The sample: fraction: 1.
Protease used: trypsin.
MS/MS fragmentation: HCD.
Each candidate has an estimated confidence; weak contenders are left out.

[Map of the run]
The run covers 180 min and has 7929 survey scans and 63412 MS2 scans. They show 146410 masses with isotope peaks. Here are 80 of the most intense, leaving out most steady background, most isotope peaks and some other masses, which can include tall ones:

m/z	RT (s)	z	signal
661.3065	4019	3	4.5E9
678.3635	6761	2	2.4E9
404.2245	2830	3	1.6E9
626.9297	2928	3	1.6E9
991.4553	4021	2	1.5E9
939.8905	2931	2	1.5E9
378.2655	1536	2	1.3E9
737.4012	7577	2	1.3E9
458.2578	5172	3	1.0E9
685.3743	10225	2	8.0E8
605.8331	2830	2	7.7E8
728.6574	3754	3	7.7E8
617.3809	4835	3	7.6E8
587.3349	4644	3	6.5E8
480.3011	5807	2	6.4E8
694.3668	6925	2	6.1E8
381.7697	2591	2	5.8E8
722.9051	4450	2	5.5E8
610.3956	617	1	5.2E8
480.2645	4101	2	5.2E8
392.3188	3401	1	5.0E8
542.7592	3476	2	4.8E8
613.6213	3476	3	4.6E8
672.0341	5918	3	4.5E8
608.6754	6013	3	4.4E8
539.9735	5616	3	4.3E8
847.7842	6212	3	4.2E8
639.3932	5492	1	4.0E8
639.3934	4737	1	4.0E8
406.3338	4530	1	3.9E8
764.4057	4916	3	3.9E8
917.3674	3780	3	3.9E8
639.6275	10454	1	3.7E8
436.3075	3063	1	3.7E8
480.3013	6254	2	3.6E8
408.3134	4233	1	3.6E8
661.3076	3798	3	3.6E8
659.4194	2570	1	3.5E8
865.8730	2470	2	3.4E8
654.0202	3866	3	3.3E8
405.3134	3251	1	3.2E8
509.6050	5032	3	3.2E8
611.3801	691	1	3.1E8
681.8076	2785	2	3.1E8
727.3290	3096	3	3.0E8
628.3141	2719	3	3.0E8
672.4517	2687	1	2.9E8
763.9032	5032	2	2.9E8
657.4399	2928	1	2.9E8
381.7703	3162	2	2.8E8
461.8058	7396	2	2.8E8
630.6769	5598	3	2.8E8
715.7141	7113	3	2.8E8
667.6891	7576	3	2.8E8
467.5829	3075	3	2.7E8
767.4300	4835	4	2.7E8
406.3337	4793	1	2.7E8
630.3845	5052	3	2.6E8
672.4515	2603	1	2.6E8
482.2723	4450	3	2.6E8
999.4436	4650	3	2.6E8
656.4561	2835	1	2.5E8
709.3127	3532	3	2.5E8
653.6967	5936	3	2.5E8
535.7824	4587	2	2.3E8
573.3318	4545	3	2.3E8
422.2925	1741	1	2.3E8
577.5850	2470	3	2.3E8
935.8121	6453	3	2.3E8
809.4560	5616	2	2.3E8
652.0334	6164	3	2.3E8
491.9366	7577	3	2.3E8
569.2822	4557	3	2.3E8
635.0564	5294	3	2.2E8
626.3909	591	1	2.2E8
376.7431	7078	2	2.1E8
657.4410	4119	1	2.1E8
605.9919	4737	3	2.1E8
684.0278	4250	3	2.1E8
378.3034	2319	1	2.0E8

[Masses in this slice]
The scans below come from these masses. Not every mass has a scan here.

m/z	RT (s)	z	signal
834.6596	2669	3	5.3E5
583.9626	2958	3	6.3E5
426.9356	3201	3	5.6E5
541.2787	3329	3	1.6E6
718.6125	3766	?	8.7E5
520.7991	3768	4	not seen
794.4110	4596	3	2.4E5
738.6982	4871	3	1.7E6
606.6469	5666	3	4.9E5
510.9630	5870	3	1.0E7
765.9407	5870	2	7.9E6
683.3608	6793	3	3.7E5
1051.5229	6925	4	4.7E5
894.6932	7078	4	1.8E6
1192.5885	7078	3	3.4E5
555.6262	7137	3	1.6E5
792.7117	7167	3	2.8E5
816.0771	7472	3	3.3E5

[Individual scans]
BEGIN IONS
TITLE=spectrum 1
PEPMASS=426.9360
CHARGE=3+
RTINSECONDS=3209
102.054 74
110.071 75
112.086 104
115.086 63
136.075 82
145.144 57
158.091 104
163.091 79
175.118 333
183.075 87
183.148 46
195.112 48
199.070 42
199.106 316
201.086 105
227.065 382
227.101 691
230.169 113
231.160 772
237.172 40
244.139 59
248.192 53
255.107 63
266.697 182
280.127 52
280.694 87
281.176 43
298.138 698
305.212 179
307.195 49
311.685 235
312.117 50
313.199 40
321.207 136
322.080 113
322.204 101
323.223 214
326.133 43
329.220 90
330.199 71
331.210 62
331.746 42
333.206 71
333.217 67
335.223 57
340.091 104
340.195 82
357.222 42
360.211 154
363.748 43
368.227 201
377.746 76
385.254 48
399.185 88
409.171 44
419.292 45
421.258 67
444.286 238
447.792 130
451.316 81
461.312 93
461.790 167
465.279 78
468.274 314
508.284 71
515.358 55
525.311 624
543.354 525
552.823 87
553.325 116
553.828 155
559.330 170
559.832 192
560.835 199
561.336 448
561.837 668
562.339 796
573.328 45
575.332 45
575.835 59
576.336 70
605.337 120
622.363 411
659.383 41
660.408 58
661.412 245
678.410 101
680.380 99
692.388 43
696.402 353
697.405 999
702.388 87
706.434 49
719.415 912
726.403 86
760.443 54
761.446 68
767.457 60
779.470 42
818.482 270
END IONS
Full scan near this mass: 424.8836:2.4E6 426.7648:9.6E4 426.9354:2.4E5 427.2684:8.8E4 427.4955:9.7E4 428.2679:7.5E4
Peak labels: y7 = 719.415, b1²⁺ = 231.160, y5 = 525.311, b2-NH3 = 543.354, y6 = 622.363, y1 = 175.118, y8 = 818.482, y6²⁺ = 311.685, cleaved tag = 305.212, b6²⁺ = 461.790, y7²⁺ = 360.211, y6-NH3 = 605.337, y1-NH3 = 158.091, imm R-NH3 = 112.086, b1 = 461.312, b3²⁺ = 329.220, y7-NH3 = 702.388, b2²⁺ = 280.694, y3-NH3 = 340.195, b4²⁺ = 377.746, y5-NH3 = 508.284, precursor-NH3³⁺ = 421.258, y2 = 244.139, y3 = 357.222
Best match: (+304.21)-RVPPPALS(-18.01)R (highly likely, 90%)

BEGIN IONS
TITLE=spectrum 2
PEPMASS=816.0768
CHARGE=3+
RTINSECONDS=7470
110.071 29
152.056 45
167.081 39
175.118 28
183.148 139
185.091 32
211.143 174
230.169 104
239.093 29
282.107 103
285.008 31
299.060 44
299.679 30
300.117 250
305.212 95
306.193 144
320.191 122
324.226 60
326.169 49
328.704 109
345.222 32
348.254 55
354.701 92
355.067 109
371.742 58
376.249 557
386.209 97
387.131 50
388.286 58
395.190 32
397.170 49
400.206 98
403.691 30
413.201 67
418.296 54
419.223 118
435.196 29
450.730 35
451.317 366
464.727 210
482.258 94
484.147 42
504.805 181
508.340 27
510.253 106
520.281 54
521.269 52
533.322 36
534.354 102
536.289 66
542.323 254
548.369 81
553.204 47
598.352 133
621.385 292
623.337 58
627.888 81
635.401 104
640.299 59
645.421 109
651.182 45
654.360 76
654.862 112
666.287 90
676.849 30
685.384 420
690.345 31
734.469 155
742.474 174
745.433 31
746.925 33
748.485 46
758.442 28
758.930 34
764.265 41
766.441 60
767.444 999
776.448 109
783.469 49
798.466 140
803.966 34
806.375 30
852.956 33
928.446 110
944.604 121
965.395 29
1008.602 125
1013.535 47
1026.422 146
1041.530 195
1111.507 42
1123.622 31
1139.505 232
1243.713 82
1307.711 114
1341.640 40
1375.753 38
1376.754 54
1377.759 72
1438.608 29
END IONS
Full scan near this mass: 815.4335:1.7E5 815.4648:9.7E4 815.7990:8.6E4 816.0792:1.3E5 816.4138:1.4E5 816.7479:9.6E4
Peak labels: b1 = 376.249, y3 = 685.384, y1 = 451.317, y3-CH4SO = 621.385, b3-H3PO4 = 542.323, int. PSD = 300.117, b7 = 1139.505, b7-H3PO4 = 1041.530, y6²⁺ = 504.805, y4-CH4SO = 734.469, b6 = 1026.422, y4 = 798.466, y2 = 598.352, y6 = 1008.602, y6-CH4SO = 944.604, y9 = 1307.711, y9²⁺ isotope = 654.862, b6-H3PO4 = 928.446, int. PSDPL = 510.253, int. PSD-H2O = 282.107, y2-CH4SO = 534.354, cleaved tag = 305.212, y9-CH4SO = 1243.713, y9²⁺ = 654.360, int. LPSD = 413.201, int. PLL = 324.226, b3 = 640.299, int. PSDPLL = 623.337, a1 = 348.254, int. PC(+57.02)E = 387.131, int. PSDP = 397.170, int. DPL = 326.169, int. PS(+79.97)PC(+57.02)E = 651.182, a7 = 1111.507, int. PS(+79.97)PC(+57.02)EL = 764.265, y7 = 1123.622, y2²⁺ = 299.679, b10 = 1438.608
Best match: (+304.21)-APS(+79.97)PC(+57.02)ELPSDPLLSM(+15.99)K(+304.21) (almost certain, 99%)

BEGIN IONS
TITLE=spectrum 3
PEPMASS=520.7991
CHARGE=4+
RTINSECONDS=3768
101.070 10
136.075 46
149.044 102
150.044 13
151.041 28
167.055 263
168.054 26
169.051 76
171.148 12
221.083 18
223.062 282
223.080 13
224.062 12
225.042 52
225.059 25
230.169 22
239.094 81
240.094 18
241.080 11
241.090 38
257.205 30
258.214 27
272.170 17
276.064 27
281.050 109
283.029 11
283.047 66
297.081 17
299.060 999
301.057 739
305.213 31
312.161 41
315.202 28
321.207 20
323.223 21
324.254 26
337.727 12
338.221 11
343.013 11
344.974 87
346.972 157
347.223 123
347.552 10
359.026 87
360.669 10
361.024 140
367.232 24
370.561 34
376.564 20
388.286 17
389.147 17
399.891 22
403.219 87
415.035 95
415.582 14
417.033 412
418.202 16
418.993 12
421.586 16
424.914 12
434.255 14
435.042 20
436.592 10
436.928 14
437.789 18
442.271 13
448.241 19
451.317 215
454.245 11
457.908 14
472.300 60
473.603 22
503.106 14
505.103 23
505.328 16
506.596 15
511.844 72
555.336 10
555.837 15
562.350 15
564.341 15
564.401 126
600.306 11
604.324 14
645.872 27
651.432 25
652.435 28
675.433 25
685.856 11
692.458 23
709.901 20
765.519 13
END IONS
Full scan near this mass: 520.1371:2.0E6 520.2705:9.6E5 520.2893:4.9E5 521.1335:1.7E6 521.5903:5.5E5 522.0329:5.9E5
Peak labels: y1 = 451.317, y2 = 564.401, b3-H3PO4²⁺ = 472.300, imm Y = 136.075, cleaved tag = 305.213, b6-H3PO4²⁺ = 645.872, y3-NH3 = 675.433, y3 = 692.458, b7-H3PO4²⁺ = 709.901, b2²⁺ = 437.789, b5-H3PO4²⁺ = 564.341, b5-H2O²⁺ = 604.324, b1 = 442.271, y3-NH3²⁺ = 338.221, b6-H2O²⁺ = 685.856, imm Q = 101.070
Best match: (+304.21)-HK(+304.21)S(+79.97)PSYQIK(+304.21) (highly likely, 90%)

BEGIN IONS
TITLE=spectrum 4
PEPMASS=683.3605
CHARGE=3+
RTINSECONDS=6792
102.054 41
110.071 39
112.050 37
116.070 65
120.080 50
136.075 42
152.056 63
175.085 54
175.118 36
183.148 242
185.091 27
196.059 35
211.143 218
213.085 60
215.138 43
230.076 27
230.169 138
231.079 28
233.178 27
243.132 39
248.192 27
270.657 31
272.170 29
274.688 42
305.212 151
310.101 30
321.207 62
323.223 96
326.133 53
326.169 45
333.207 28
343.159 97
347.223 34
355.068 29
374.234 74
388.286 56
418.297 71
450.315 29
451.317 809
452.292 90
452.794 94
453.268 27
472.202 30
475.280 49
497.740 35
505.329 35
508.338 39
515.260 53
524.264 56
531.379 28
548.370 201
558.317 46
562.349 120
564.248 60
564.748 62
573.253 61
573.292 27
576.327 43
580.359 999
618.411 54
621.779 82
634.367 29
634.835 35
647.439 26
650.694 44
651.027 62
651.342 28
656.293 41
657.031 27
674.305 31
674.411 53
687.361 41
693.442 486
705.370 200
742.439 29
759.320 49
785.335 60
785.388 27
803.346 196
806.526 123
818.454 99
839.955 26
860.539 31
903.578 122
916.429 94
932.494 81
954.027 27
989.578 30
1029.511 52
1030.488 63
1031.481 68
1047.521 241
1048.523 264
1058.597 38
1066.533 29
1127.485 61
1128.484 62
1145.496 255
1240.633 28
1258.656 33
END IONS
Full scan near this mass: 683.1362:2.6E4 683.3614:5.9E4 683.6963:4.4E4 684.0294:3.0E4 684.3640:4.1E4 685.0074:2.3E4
Peak labels: y2 = 580.359, y1 = 451.317, y3 = 693.442, b7-H3PO4 isotope = 1048.523, b7 = 1145.496, int. PL-CO = 183.148, b7-H3PO4 = 1047.521, int. PL = 211.143, b4-H3PO4 = 705.370, b4 = 803.346, cleaved tag = 305.212, y4 = 806.526, y5 = 903.578, y2-H2O = 562.349, b5-H3PO4 = 818.454, int. LND = 343.159, b5 = 916.429, y5²⁺ isotope = 452.794, y5²⁺ = 452.292, b6-H3PO4 = 932.494, b7-H2O isotope = 1128.484, b7-H2O = 1127.485, b2 = 573.253, b4-H2O = 785.335, int. DP = 213.085, b2-H3PO4 = 475.280, y7-NH3²⁺ = 558.317, int. DPL = 326.169, b3-H3PO4 = 576.327, int. EL-CO = 215.138, b3-H2O = 656.293, imm E = 102.054, int. EL = 243.132, y3²⁺ = 347.223, b3 = 674.305, int. ELND = 472.202, int. DP-CO = 185.091, int. PLIE = 453.268, int. ND = 230.076
Best match: (+304.21)-S(+79.97)TTELNDPLIEK(+304.21) (highly likely, 95%)

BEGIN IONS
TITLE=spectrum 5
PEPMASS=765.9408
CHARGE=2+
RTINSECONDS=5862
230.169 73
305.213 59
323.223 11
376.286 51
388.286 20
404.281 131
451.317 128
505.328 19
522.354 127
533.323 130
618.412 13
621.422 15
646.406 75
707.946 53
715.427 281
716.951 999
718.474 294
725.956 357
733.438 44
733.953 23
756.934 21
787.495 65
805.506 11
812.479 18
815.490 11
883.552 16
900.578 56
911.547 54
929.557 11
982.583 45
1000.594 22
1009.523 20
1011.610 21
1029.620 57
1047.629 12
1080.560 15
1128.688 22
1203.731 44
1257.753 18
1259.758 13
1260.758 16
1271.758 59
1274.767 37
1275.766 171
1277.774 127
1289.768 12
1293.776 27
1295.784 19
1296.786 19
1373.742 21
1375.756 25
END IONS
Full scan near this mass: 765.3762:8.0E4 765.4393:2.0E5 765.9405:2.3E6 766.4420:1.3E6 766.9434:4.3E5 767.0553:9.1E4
Peak labels: precursor-H3PO4²⁺ = 716.951, y4 = 718.474, b4-H3PO4 = 715.427, b1 = 404.281, b2 = 533.323, y1 = 451.317, y2 = 522.354, b3 = 646.406, y5-H3PO4 = 787.495, cleaved tag = 305.213, y7-H3PO4 = 1029.620, y6-H3PO4 = 900.578, b6-H3PO4 = 911.547, a1 = 376.286, b7-H3PO4 = 982.583, precursor-H2O²⁺ = 756.934, b6 = 1009.523, a2 = 505.328, b5-H3PO4 = 812.479, b7 = 1080.560, y3 = 621.422, a3 = 618.412
Best match: (+304.21)-VELS(+79.97)PVAK(+304.21) (almost certain, 98%)

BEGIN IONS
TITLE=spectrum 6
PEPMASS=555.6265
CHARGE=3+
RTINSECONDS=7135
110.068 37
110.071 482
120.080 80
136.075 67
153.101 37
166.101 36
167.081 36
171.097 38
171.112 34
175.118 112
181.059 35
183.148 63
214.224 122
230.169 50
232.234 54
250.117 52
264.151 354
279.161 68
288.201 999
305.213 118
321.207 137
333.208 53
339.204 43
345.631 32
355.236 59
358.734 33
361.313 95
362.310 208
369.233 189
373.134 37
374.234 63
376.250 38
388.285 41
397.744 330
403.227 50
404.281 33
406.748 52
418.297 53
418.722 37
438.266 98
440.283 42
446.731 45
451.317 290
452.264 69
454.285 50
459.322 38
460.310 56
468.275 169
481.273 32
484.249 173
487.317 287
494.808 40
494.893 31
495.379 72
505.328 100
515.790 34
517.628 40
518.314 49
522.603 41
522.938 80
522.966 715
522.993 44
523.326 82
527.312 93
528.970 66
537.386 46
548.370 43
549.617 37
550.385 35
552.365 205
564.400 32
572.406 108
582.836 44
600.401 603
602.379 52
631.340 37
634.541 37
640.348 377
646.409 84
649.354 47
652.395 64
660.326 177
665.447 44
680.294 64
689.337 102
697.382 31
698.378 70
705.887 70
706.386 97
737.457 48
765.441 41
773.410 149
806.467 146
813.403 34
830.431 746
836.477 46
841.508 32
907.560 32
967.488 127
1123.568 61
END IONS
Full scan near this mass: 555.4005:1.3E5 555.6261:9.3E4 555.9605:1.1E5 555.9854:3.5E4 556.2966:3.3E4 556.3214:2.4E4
Peak labels: y2 = 288.201, y7 = 830.431, precursor-H3PO4³⁺ = 522.966, b3-H3PO4 = 600.401, imm H = 110.071, b9-H3PO4²⁺ = 640.348, b5-H3PO4²⁺ = 397.744, b2-H3PO4 = 487.317, b4-H3PO4²⁺ = 369.233, y5 = 660.326, y8²⁺ = 484.249, y6 = 773.410, y8 = 967.488, cleaved tag = 305.213, y1 = 175.118, b9²⁺ = 689.337, b3 = 698.378, b6-H3PO4²⁺ = 454.285, y3 = 403.227, b7-H3PO4²⁺ = 518.314, b4-H3PO4 = 737.457, b5²⁺ = 446.731, b8-H3PO4²⁺ = 582.836, precursor-H2O³⁺ = 549.617, int. QED = 373.134, y7-NH3 = 813.403, int. GL = 171.112, b6-H3PO4 = 907.560
Best match: (+304.21)-S(+79.97)LLHGLQEDLR (almost certain, 98%)

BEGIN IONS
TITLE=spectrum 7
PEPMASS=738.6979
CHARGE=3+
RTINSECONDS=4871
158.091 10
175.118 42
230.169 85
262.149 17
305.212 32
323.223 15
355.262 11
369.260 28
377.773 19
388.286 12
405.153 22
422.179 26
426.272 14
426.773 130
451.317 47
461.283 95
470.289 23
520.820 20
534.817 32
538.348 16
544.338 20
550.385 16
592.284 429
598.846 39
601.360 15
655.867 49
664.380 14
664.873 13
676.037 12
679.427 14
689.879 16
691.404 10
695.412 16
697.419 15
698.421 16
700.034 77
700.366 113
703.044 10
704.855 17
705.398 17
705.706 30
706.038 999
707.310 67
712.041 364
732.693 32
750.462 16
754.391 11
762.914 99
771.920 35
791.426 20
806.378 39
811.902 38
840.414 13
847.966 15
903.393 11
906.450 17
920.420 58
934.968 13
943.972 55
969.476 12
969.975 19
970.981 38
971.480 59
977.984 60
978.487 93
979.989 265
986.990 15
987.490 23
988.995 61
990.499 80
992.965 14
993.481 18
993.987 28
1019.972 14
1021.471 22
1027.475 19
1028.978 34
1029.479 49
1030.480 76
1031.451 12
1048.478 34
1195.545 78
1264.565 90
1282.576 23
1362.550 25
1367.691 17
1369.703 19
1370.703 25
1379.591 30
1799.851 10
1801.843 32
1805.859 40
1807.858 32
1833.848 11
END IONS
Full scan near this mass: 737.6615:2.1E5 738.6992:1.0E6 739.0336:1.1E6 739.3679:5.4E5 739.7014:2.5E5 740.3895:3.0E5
Peak labels: precursor-H3PO4³⁺ = 706.038, y5 = 592.284, b2²⁺ = 426.773, b8-H3PO4²⁺ = 762.914, b3-H3PO4²⁺ = 461.283, y11-H3PO4 = 1264.565, y10 = 1195.545, y6 = 707.310, y8 = 920.420, b6-H3PO4²⁺ = 655.867, y1 = 175.118, b5-H3PO4²⁺ = 598.846, y7 = 806.378, b8²⁺ = 811.902, y9 = 1048.478, b4-H3PO4²⁺ = 534.817, cleaved tag = 305.212, precursor-H2O³⁺ = 732.693, y12-H3PO4 = 1379.591, b1²⁺ = 369.260, y3 = 422.179, y11 = 1362.550, y3-NH3 = 405.153, b9-H3PO4²⁺ = 791.426, b7-H3PO4²⁺ = 705.398, y2 = 262.149, b6²⁺ = 704.855, b10-H3PO4²⁺ = 847.966, b9²⁺ = 840.414, y9-NH3 = 1031.451, b7²⁺ = 754.391, y8-NH3 = 903.393, y1-NH3 = 158.091
Best match: (+304.21)-K(+304.21)DS(+79.97)FQNVDGLC(+57.02)SR (almost certain, 99%)

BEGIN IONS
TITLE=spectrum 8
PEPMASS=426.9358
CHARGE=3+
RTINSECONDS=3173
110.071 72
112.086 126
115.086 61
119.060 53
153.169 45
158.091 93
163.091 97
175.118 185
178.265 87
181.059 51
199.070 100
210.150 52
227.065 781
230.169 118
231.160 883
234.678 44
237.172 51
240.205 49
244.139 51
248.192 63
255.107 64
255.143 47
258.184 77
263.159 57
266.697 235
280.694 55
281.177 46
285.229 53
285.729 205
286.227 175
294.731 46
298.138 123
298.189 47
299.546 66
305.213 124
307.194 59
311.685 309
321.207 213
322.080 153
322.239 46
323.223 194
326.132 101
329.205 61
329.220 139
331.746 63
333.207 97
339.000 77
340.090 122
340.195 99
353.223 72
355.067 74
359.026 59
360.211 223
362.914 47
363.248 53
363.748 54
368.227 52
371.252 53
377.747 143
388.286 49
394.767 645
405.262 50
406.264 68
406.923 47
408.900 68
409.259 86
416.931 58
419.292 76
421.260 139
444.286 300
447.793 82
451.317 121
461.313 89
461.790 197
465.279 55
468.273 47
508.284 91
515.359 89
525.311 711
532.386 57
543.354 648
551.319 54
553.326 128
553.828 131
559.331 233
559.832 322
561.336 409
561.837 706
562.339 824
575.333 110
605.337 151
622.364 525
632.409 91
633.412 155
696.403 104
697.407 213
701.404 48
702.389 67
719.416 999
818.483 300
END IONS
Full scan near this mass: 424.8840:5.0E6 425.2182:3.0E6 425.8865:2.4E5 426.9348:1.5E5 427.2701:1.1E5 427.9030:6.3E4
The same precursor as scan 1. The peaks in common include scan 1's y1, y2, y5, y6, y6²⁺, y7, y7²⁺ and y8.
Peak labels: y7 = 719.416, b1²⁺ = 231.160, y5 = 525.311, b2-NH3 = 543.354, y6 = 622.364, y6²⁺ = 311.685, y8 = 818.483, y7²⁺ = 360.211, b6²⁺ = 461.790, y1 = 175.118, y6-NH3 = 605.337, b4²⁺ = 377.747, b3²⁺ = 329.220, precursor-NH3³⁺ = 421.260, imm R-NH3 = 112.086, cleaved tag = 305.213, y3-NH3 = 340.195, y1-NH3 = 158.091, y5-NH3 = 508.284, b1 = 461.313, y7-NH3 = 702.389, y5²⁺ = 263.159, a2 = 532.386, b2²⁺ = 280.694, y2 = 244.139, y7-H2O = 701.404
Best match: (+304.21)-RVPPPALS(-18.01)R (highly likely, 90%)

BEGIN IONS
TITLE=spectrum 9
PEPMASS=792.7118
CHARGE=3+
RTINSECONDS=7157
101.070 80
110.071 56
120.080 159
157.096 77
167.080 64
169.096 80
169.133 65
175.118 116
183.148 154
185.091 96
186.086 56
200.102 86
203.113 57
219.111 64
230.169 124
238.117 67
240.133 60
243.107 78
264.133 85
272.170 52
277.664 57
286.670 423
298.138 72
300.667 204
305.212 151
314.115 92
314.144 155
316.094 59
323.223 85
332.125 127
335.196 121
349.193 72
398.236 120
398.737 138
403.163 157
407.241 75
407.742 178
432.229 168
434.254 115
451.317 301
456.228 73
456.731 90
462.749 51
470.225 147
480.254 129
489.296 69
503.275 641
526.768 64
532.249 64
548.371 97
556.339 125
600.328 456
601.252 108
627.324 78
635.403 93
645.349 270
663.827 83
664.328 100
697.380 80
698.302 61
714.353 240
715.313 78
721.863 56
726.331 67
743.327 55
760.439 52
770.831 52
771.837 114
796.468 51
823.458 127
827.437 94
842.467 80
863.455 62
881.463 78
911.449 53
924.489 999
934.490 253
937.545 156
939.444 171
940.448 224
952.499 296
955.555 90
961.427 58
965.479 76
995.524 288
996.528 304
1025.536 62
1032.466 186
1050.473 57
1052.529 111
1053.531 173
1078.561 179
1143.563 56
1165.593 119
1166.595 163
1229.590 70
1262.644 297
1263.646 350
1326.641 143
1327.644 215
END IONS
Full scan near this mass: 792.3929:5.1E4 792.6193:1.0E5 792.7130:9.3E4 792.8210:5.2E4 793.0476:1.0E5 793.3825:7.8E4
Peak labels: y8 = 924.489, b2-H3PO4 = 503.275, b3-H3PO4 = 600.328, y12-CH4SO isotope = 1263.646, y9 isotope = 996.528, y12-CH4SO = 1262.644, b7-H3PO4 = 952.499, y9 = 995.524, y6 = 714.353, y12 isotope = 1327.644, b7-H2O = 1032.466, y10-CH4SO = 1078.561, y11-CH4SO isotope = 1166.595, imm F = 120.080, int. APSM(+15.99) = 403.163, cleaved tag = 305.212, y12 = 1326.641, y4 = 480.254, int. PSM(+15.99) = 332.125, y11-CH4SO = 1165.593, y1 = 175.118, b1 = 434.254, b2 = 601.252, y12²⁺ isotope = 664.328, y7 = 827.437, int. PSM(+15.99)-H2O = 314.115, y12²⁺ = 663.827, b4-H3PO4 = 697.380, y5 = 627.324, b6-H3PO4 = 881.463, y11 = 1229.590, b3 = 698.302, b6-H2O = 961.427, y3-H2O²⁺ = 203.113, b7 = 1050.473, y8²⁺ = 462.749
Best match: (+304.21)-ES(+79.97)PPPSAPSM(+15.99)APISFGFTR (almost certain, 99%)

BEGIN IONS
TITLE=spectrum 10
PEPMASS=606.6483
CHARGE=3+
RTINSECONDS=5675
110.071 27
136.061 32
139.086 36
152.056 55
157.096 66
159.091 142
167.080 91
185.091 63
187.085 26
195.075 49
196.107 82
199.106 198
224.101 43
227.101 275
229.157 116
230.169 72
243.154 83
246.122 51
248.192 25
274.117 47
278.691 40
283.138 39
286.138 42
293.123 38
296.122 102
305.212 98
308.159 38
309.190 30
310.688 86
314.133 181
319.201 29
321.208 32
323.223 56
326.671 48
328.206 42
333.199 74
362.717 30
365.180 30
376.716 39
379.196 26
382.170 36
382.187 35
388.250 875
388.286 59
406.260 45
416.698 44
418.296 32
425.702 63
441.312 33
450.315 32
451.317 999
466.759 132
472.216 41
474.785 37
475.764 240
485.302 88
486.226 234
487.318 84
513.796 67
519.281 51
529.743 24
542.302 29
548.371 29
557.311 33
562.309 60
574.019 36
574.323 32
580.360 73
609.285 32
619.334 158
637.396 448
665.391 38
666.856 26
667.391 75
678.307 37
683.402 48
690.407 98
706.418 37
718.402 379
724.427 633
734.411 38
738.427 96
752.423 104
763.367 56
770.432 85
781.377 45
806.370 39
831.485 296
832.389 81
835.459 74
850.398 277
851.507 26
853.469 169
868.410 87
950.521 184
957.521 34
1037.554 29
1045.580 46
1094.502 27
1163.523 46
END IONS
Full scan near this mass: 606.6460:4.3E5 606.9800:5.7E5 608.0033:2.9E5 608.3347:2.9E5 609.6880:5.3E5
Peak labels: y1 = 451.317, y3 = 724.427, y2 = 637.396, b5-H2O = 850.398, int. PE = 227.101, y5²⁺ = 475.764, b1 = 486.226, int. PT = 199.106, y5 = 950.521, int. SPE = 314.133, y4 = 853.469, imm W = 159.091, y5-H2O²⁺ = 466.759, int. SPE-H2O = 296.122, cleaved tag = 305.212, int. SP-H2O = 167.080, b2-H3PO4 = 485.302, b5 = 868.410, y2-NH3²⁺ = 310.688, b5-H3PO4 = 770.432, y4-H2O = 835.459, int. SP-CO = 157.096, int. SP = 185.091, b4-H2O = 763.367, int. SW-CO = 246.122, y6²⁺ = 519.281, b4-H3PO4 = 683.402, int. SW = 274.117, b8-H2O = 1163.523, b4 = 781.377, int. PTS = 286.138, y3-H2O = 706.418, int. PPTSPE = 609.285, y3²⁺ = 362.717, y2²⁺ = 319.201, y6 = 1037.554, b7 = 1094.502, y9²⁺ = 666.856
Best match: (+304.21)-T(+79.97)PPTSPESWK(+304.21) (almost certain, 99%)

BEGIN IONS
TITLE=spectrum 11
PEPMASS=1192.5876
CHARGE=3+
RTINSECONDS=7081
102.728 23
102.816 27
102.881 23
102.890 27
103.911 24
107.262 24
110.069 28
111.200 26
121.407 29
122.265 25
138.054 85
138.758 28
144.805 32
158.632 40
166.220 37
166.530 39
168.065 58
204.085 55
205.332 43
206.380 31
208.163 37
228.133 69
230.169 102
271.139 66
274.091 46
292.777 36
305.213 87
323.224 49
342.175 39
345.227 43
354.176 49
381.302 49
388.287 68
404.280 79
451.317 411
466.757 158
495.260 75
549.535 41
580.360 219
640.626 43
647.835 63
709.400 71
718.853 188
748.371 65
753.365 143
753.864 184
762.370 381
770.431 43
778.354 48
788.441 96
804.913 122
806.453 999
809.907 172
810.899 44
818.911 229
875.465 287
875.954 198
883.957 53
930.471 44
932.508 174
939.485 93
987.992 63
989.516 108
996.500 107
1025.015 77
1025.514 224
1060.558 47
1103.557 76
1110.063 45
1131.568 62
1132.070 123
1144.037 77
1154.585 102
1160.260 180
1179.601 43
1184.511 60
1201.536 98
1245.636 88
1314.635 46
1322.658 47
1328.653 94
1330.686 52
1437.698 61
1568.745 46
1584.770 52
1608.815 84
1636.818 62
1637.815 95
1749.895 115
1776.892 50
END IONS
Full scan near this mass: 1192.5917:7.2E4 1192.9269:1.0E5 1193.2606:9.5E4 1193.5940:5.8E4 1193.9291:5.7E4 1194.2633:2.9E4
Peak labels: y4 = 806.453, y1 = 451.317, b10²⁺ = 762.370, b11²⁺ = 818.911, y2 = 580.360, b9²⁺ = 718.853, b10-NH3²⁺ = 753.864, b5 = 932.508, b11-H2O²⁺ = 809.907, b5²⁺ = 466.757, b10-H2O²⁺ = 753.365, b17²⁺ isotope = 1132.070, b12 = 1749.895, y6-H3PO4 = 989.516, b14²⁺ = 996.500, y7 = 1201.536, y4-H2O = 788.441, b11 isotope = 1637.815, b13²⁺ = 939.485, cleaved tag = 305.213, a11 = 1608.815, b1 = 404.280, b15²⁺ = 1025.015, y7-H3PO4 = 1103.557, y6-H3PO4²⁺ = 495.260, y3 = 709.400, int. NL = 228.133, int. NGV = 271.139, b14-NH3²⁺ = 987.992, b11 = 1636.818, b17²⁺ = 1131.568, y7-NH3 = 1184.511, y9-H3PO4 = 1330.686, b8 = 1322.658, b13-H2O²⁺ = 930.471, b18-NH3²⁺ = 1179.601, int. NLN = 342.175
Best match: (+304.21)-VRQEDENFNSLLQNGVNLNNS(+79.97)PEEK(+304.21) (almost certain, 98%)

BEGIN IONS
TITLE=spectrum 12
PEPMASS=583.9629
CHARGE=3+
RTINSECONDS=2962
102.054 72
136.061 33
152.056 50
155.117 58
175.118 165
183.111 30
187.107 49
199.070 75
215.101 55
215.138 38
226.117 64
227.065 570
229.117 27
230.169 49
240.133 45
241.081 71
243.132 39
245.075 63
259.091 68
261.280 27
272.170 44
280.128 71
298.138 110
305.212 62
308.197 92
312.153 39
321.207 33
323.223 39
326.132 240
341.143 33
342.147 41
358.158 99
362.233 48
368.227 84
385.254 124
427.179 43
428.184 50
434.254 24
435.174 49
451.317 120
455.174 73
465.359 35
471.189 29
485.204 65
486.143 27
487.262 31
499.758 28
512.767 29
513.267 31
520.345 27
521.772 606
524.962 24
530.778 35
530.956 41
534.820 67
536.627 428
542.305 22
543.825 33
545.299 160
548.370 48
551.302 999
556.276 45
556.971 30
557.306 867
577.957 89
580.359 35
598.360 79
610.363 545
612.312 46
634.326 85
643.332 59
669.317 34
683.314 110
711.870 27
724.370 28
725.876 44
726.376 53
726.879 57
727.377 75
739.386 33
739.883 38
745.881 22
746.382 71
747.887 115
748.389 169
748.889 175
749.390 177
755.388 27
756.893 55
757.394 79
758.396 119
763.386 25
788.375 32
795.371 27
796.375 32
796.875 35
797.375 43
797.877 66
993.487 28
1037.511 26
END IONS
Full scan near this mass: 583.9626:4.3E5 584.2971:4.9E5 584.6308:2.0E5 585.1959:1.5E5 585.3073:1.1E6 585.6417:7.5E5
Peak labels: precursor-H3PO4³⁺ = 551.302, b7-H3PO4²⁺ = 521.772, y5 = 610.363, y1 = 175.118, y3 = 385.254, b9²⁺ = 683.314, b3²⁺ = 308.197, precursor-H2O³⁺ = 577.957, b9-H3PO4²⁺ = 634.326, y3-NH3 = 368.227, b3-NH3 = 598.360, cleaved tag = 305.212, b1 = 362.233, b11²⁺ = 788.375, b6²⁺ = 487.262, y9-H3PO4 = 1037.511
Best match: (+304.21)-GPRPC(+57.02)TS(+79.97)PQPLR (almost certain, 98%)

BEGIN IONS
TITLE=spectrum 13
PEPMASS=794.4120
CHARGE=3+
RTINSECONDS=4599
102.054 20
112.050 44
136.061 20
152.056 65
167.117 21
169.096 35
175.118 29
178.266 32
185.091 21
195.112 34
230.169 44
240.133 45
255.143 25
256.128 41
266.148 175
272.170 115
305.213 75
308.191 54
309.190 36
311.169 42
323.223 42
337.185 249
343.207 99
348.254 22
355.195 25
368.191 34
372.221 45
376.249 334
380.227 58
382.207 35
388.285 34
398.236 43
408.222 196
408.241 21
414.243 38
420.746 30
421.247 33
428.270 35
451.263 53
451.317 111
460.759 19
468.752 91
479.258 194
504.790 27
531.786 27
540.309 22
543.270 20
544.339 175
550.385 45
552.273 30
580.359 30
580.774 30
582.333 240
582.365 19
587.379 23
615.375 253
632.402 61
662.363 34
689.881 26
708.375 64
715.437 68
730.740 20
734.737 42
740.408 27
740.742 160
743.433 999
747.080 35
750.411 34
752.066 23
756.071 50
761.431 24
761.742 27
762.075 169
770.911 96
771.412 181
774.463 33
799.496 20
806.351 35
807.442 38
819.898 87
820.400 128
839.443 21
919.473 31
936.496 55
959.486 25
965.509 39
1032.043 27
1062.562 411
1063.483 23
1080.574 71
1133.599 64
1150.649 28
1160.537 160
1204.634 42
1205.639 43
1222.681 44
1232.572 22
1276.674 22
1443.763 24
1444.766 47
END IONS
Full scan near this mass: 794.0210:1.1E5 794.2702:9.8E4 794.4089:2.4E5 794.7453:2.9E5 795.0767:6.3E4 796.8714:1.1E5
Peak labels: b5 = 743.433, y12-H3PO4 = 1062.562, b1 = 376.249, b4 = 615.375, int. PPAA = 337.185, y6 = 582.333, int. PPAAA = 408.222, int. PPAAAA = 479.258, int. PPA = 266.148, b3 = 544.339, y12 = 1160.537, y18²⁺ isotope = 820.400, y2 = 272.170, y3 = 343.207, y18-H3PO4²⁺ = 770.911, y18²⁺ = 819.898, cleaved tag = 305.213, a5 = 715.437, y8-H3PO4 = 708.375, y13-H3PO4 = 1133.599, int. PAA = 240.133, y14-H3PO4 isotope = 1205.639, y14-H3PO4 = 1204.634, int. PAAA = 311.169, int. APS = 256.128, y11-H3PO4 = 965.509, y4 = 414.243, y9-H3PO4 = 807.442, y8 = 806.351, int. PA = 169.096, int. PAAAA = 382.207, int. PAAQ = 368.191, int. PP = 195.112, y12²⁺ = 580.774, y1 = 175.118, b10 = 1150.649, y12-H3PO4²⁺ = 531.786, y2-NH3 = 255.143, int. PSAV = 355.195, y17-H3PO4 = 1443.763, y11 = 1063.483, a4 = 587.379, a1 = 348.254, int. PP-CO = 167.117, int. PS = 185.091
Best match: (+304.21)-APAAQPPAAAAPSAVGS(+79.97)PAAAPR (almost certain, 98%)

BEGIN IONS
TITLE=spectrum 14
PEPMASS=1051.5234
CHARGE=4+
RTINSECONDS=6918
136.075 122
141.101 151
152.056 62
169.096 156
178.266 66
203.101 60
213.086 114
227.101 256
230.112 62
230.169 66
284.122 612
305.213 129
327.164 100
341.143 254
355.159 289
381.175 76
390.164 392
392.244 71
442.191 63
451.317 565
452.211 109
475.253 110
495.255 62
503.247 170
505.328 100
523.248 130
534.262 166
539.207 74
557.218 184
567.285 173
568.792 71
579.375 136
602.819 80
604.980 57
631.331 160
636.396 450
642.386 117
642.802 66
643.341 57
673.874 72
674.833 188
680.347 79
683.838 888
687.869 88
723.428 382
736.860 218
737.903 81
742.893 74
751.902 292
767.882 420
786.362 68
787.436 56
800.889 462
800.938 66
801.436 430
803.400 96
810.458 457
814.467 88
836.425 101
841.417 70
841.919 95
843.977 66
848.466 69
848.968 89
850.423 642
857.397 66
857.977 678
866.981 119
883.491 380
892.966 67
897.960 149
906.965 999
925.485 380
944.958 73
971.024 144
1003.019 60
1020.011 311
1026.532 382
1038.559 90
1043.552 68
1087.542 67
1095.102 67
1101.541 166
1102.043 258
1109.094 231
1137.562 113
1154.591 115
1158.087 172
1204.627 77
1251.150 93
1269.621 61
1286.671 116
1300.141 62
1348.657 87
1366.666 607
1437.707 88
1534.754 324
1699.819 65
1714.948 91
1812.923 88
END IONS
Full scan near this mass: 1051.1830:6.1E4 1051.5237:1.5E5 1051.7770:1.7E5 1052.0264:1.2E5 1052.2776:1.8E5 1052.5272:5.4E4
Peak labels: b14²⁺ = 906.965, y10²⁺ = 683.838, b14-H3PO4²⁺ = 857.977, b13²⁺ = 850.423, int. PAD = 284.122, y10 = 1366.666, y1 = 451.317, b12²⁺ = 800.889, y5 = 810.458, y3 = 636.396, b13-H3PO4²⁺ = 801.436, y12²⁺ = 767.882, int. PEY = 390.164, y4 = 723.428, y7 = 1026.532, y6 = 925.485, b6-H3PO4 = 883.491, y12 = 1534.754, b16²⁺ = 1020.011, b12-H3PO4²⁺ = 751.902, int. PADA = 355.159, b17²⁺ isotope = 1102.043, int. PE = 227.101, int. PDQ = 341.143, b18-H3PO4²⁺ = 1109.094, b11²⁺ = 736.860, y10-H2O²⁺ = 674.833, int. PDQTD = 557.218, b13³⁺ = 567.285, b18²⁺ = 1158.087, int. LPEY = 503.247, b17²⁺ = 1101.541, b12³⁺ = 534.262, b10-H3PO4²⁺ = 631.331, int. PA = 169.096, int. PA-CO = 141.101, b14-H2O²⁺ = 897.960, b16-H3PO4²⁺ = 971.024, y2 = 579.375, int. PADAPA = 523.248, cleaved tag = 305.213, imm Y = 136.075, b3 = 642.386, y8 = 1154.591, int. PD = 213.086, y8-NH3 = 1137.562, int. PADAP = 452.211, b2 = 505.328, y13²⁺ = 803.400, b13-H2O²⁺ isotope = 841.919, b14-H3PO4 = 1714.948, y11 = 1437.707, b11-H3PO4²⁺ = 687.869, b5 = 814.467, b14 = 1812.923, y10-H2O = 1348.657, b9-H3PO4²⁺ = 602.819, b16³⁺ = 680.347, b9-H3PO4 = 1204.627, int. PAPD = 381.175, y16²⁺ = 944.958, b1 = 392.244, y8-H2O²⁺ = 568.792, b13-H2O²⁺ = 841.417, b9-H2O²⁺ = 642.802, int. PDQT = 442.191, int. QT = 230.112, y9 = 1269.621, b14³⁺ = 604.980
Best match: (+304.21)-SLHTAS(+79.97)PSHGIQVLPEYLPADAPAPDQTDSSGQK(+304.21) (highly likely, 85%); other (less likely, 15%)

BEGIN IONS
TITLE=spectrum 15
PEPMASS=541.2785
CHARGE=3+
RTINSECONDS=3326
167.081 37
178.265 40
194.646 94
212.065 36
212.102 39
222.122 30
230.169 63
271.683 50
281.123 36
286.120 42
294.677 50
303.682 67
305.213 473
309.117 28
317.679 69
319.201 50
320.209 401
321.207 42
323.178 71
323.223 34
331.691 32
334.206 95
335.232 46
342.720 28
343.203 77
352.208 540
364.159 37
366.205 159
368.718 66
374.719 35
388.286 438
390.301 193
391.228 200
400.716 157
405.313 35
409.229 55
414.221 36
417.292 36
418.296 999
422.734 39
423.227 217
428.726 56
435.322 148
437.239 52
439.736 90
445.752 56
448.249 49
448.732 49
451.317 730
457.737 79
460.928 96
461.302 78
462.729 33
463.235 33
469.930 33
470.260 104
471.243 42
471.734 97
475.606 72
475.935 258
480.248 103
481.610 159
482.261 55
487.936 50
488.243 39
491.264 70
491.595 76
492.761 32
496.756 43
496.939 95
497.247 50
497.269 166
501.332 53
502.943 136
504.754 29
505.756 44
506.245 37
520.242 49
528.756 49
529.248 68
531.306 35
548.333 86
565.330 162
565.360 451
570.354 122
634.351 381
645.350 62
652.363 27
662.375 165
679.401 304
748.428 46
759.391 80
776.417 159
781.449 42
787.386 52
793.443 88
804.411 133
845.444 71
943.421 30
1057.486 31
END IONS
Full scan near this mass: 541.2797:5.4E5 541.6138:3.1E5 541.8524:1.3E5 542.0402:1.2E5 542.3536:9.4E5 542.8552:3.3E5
Peak labels: b1 = 418.296, y1 = 451.317, cleaved tag = 305.213, y2 = 565.360, b3-H3PO4 = 634.351, y3 = 679.401, a1 = 390.301, y3-NH3 = 662.375, b2 = 565.330, y4-NH3 = 776.417, y4 = 793.443, y2-NH3 = 548.333, b5-H3PO4 = 845.444, y6²⁺ = 529.248, y5²⁺ = 445.752, b2-CH4SO = 501.332, y5-NH3²⁺ = 437.239, y6-H2O²⁺ = 520.242, y3-NH3²⁺ = 331.691, y6 = 1057.486, b5 = 943.421
Best match: (+304.21)-IM(+15.99)S(+79.97)PNNNK(+304.21) (almost certain, 99%)

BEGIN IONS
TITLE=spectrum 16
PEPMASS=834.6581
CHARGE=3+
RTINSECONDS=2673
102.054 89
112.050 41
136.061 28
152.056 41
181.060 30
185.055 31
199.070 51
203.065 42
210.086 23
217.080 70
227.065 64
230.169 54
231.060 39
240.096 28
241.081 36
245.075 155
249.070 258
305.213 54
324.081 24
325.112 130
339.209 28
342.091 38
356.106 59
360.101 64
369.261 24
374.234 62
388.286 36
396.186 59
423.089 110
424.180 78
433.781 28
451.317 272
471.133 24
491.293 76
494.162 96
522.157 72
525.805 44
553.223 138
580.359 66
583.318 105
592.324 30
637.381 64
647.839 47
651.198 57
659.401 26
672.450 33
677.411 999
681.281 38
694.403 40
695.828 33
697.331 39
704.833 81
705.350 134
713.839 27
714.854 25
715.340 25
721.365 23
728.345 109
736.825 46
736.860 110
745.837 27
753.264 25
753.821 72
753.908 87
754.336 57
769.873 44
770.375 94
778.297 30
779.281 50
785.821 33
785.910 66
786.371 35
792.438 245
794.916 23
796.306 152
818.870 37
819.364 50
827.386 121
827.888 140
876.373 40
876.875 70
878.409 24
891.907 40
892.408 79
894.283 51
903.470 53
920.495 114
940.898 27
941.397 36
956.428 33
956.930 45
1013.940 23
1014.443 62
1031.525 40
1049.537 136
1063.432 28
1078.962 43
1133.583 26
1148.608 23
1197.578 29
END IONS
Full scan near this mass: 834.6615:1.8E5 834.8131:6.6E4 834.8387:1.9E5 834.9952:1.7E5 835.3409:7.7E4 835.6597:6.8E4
Peak labels: y2 = 249.070, b9-H3PO4²⁺ isotope = 827.888, b7-H3PO4²⁺ = 705.350, b9-H3PO4²⁺ = 827.386, b5-H3PO4²⁺ = 583.318, imm E = 102.054, b10-H3PO4²⁺ isotope = 892.408, b3²⁺ = 491.293, b9²⁺ isotope = 876.875, y3-H2O = 360.101, b7²⁺ = 754.336, cleaved tag = 305.213, b8²⁺ isotope = 819.364, b6-H3PO4²⁺ = 647.839, b11-H3PO4²⁺ isotope = 956.930, b8-H3PO4²⁺ = 769.873, b4-H3PO4²⁺ = 525.805, b9²⁺ = 876.373, b10-H3PO4²⁺ = 891.907, y2-H2O = 231.060, b8²⁺ = 818.870, b10²⁺ isotope = 941.397, b11-H3PO4²⁺ = 956.428, b2²⁺ = 433.781, b10²⁺ = 940.898, b1²⁺ = 369.261, b12-H3PO4²⁺ = 1013.940
Best match: (+304.21)-K(+304.21)EDS(+79.97)DEDEDEEDEDD (almost certain, 99%)

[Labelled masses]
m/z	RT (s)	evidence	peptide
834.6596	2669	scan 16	(+304.21)-K(+304.21)EDS(+79.97)DEDEDEEDEDD
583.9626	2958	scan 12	(+304.21)-GPRPC(+57.02)TS(+79.97)PQPLR
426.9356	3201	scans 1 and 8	(+304.21)-RVPPPALS(-18.01)R
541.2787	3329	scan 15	(+304.21)-IM(+15.99)S(+79.97)PNNNK(+304.21)
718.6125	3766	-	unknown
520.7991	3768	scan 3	(+304.21)-HK(+304.21)S(+79.97)PSYQIK(+304.21)
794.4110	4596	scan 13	(+304.21)-APAAQPPAAAAPSAVGS(+79.97)PAAAPR
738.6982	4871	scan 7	(+304.21)-K(+304.21)DS(+79.97)FQNVDGLC(+57.02)SR
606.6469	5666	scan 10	(+304.21)-T(+79.97)PPTSPESWK(+304.21)
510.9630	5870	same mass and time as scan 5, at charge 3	(+304.21)-VELS(+79.97)PVAK(+304.21)
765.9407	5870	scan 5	(+304.21)-VELS(+79.97)PVAK(+304.21)
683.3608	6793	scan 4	(+304.21)-S(+79.97)TTELNDPLIEK(+304.21)
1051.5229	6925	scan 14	(+304.21)-SLHTAS(+79.97)PSHGIQVLPEYLPADAPAPDQTDSSGQK(+304.21)
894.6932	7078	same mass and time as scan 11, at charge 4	(+304.21)-VRQEDENFNSLLQNGVNLNNS(+79.97)PEEK(+304.21)
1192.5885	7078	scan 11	(+304.21)-VRQEDENFNSLLQNGVNLNNS(+79.97)PEEK(+304.21)
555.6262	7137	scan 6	(+304.21)-S(+79.97)LLHGLQEDLR
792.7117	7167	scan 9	(+304.21)-ES(+79.97)PPPSAPSM(+15.99)APISFGFTR
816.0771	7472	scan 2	(+304.21)-APS(+79.97)PC(+57.02)ELPSDPLLSM(+15.99)K(+304.21)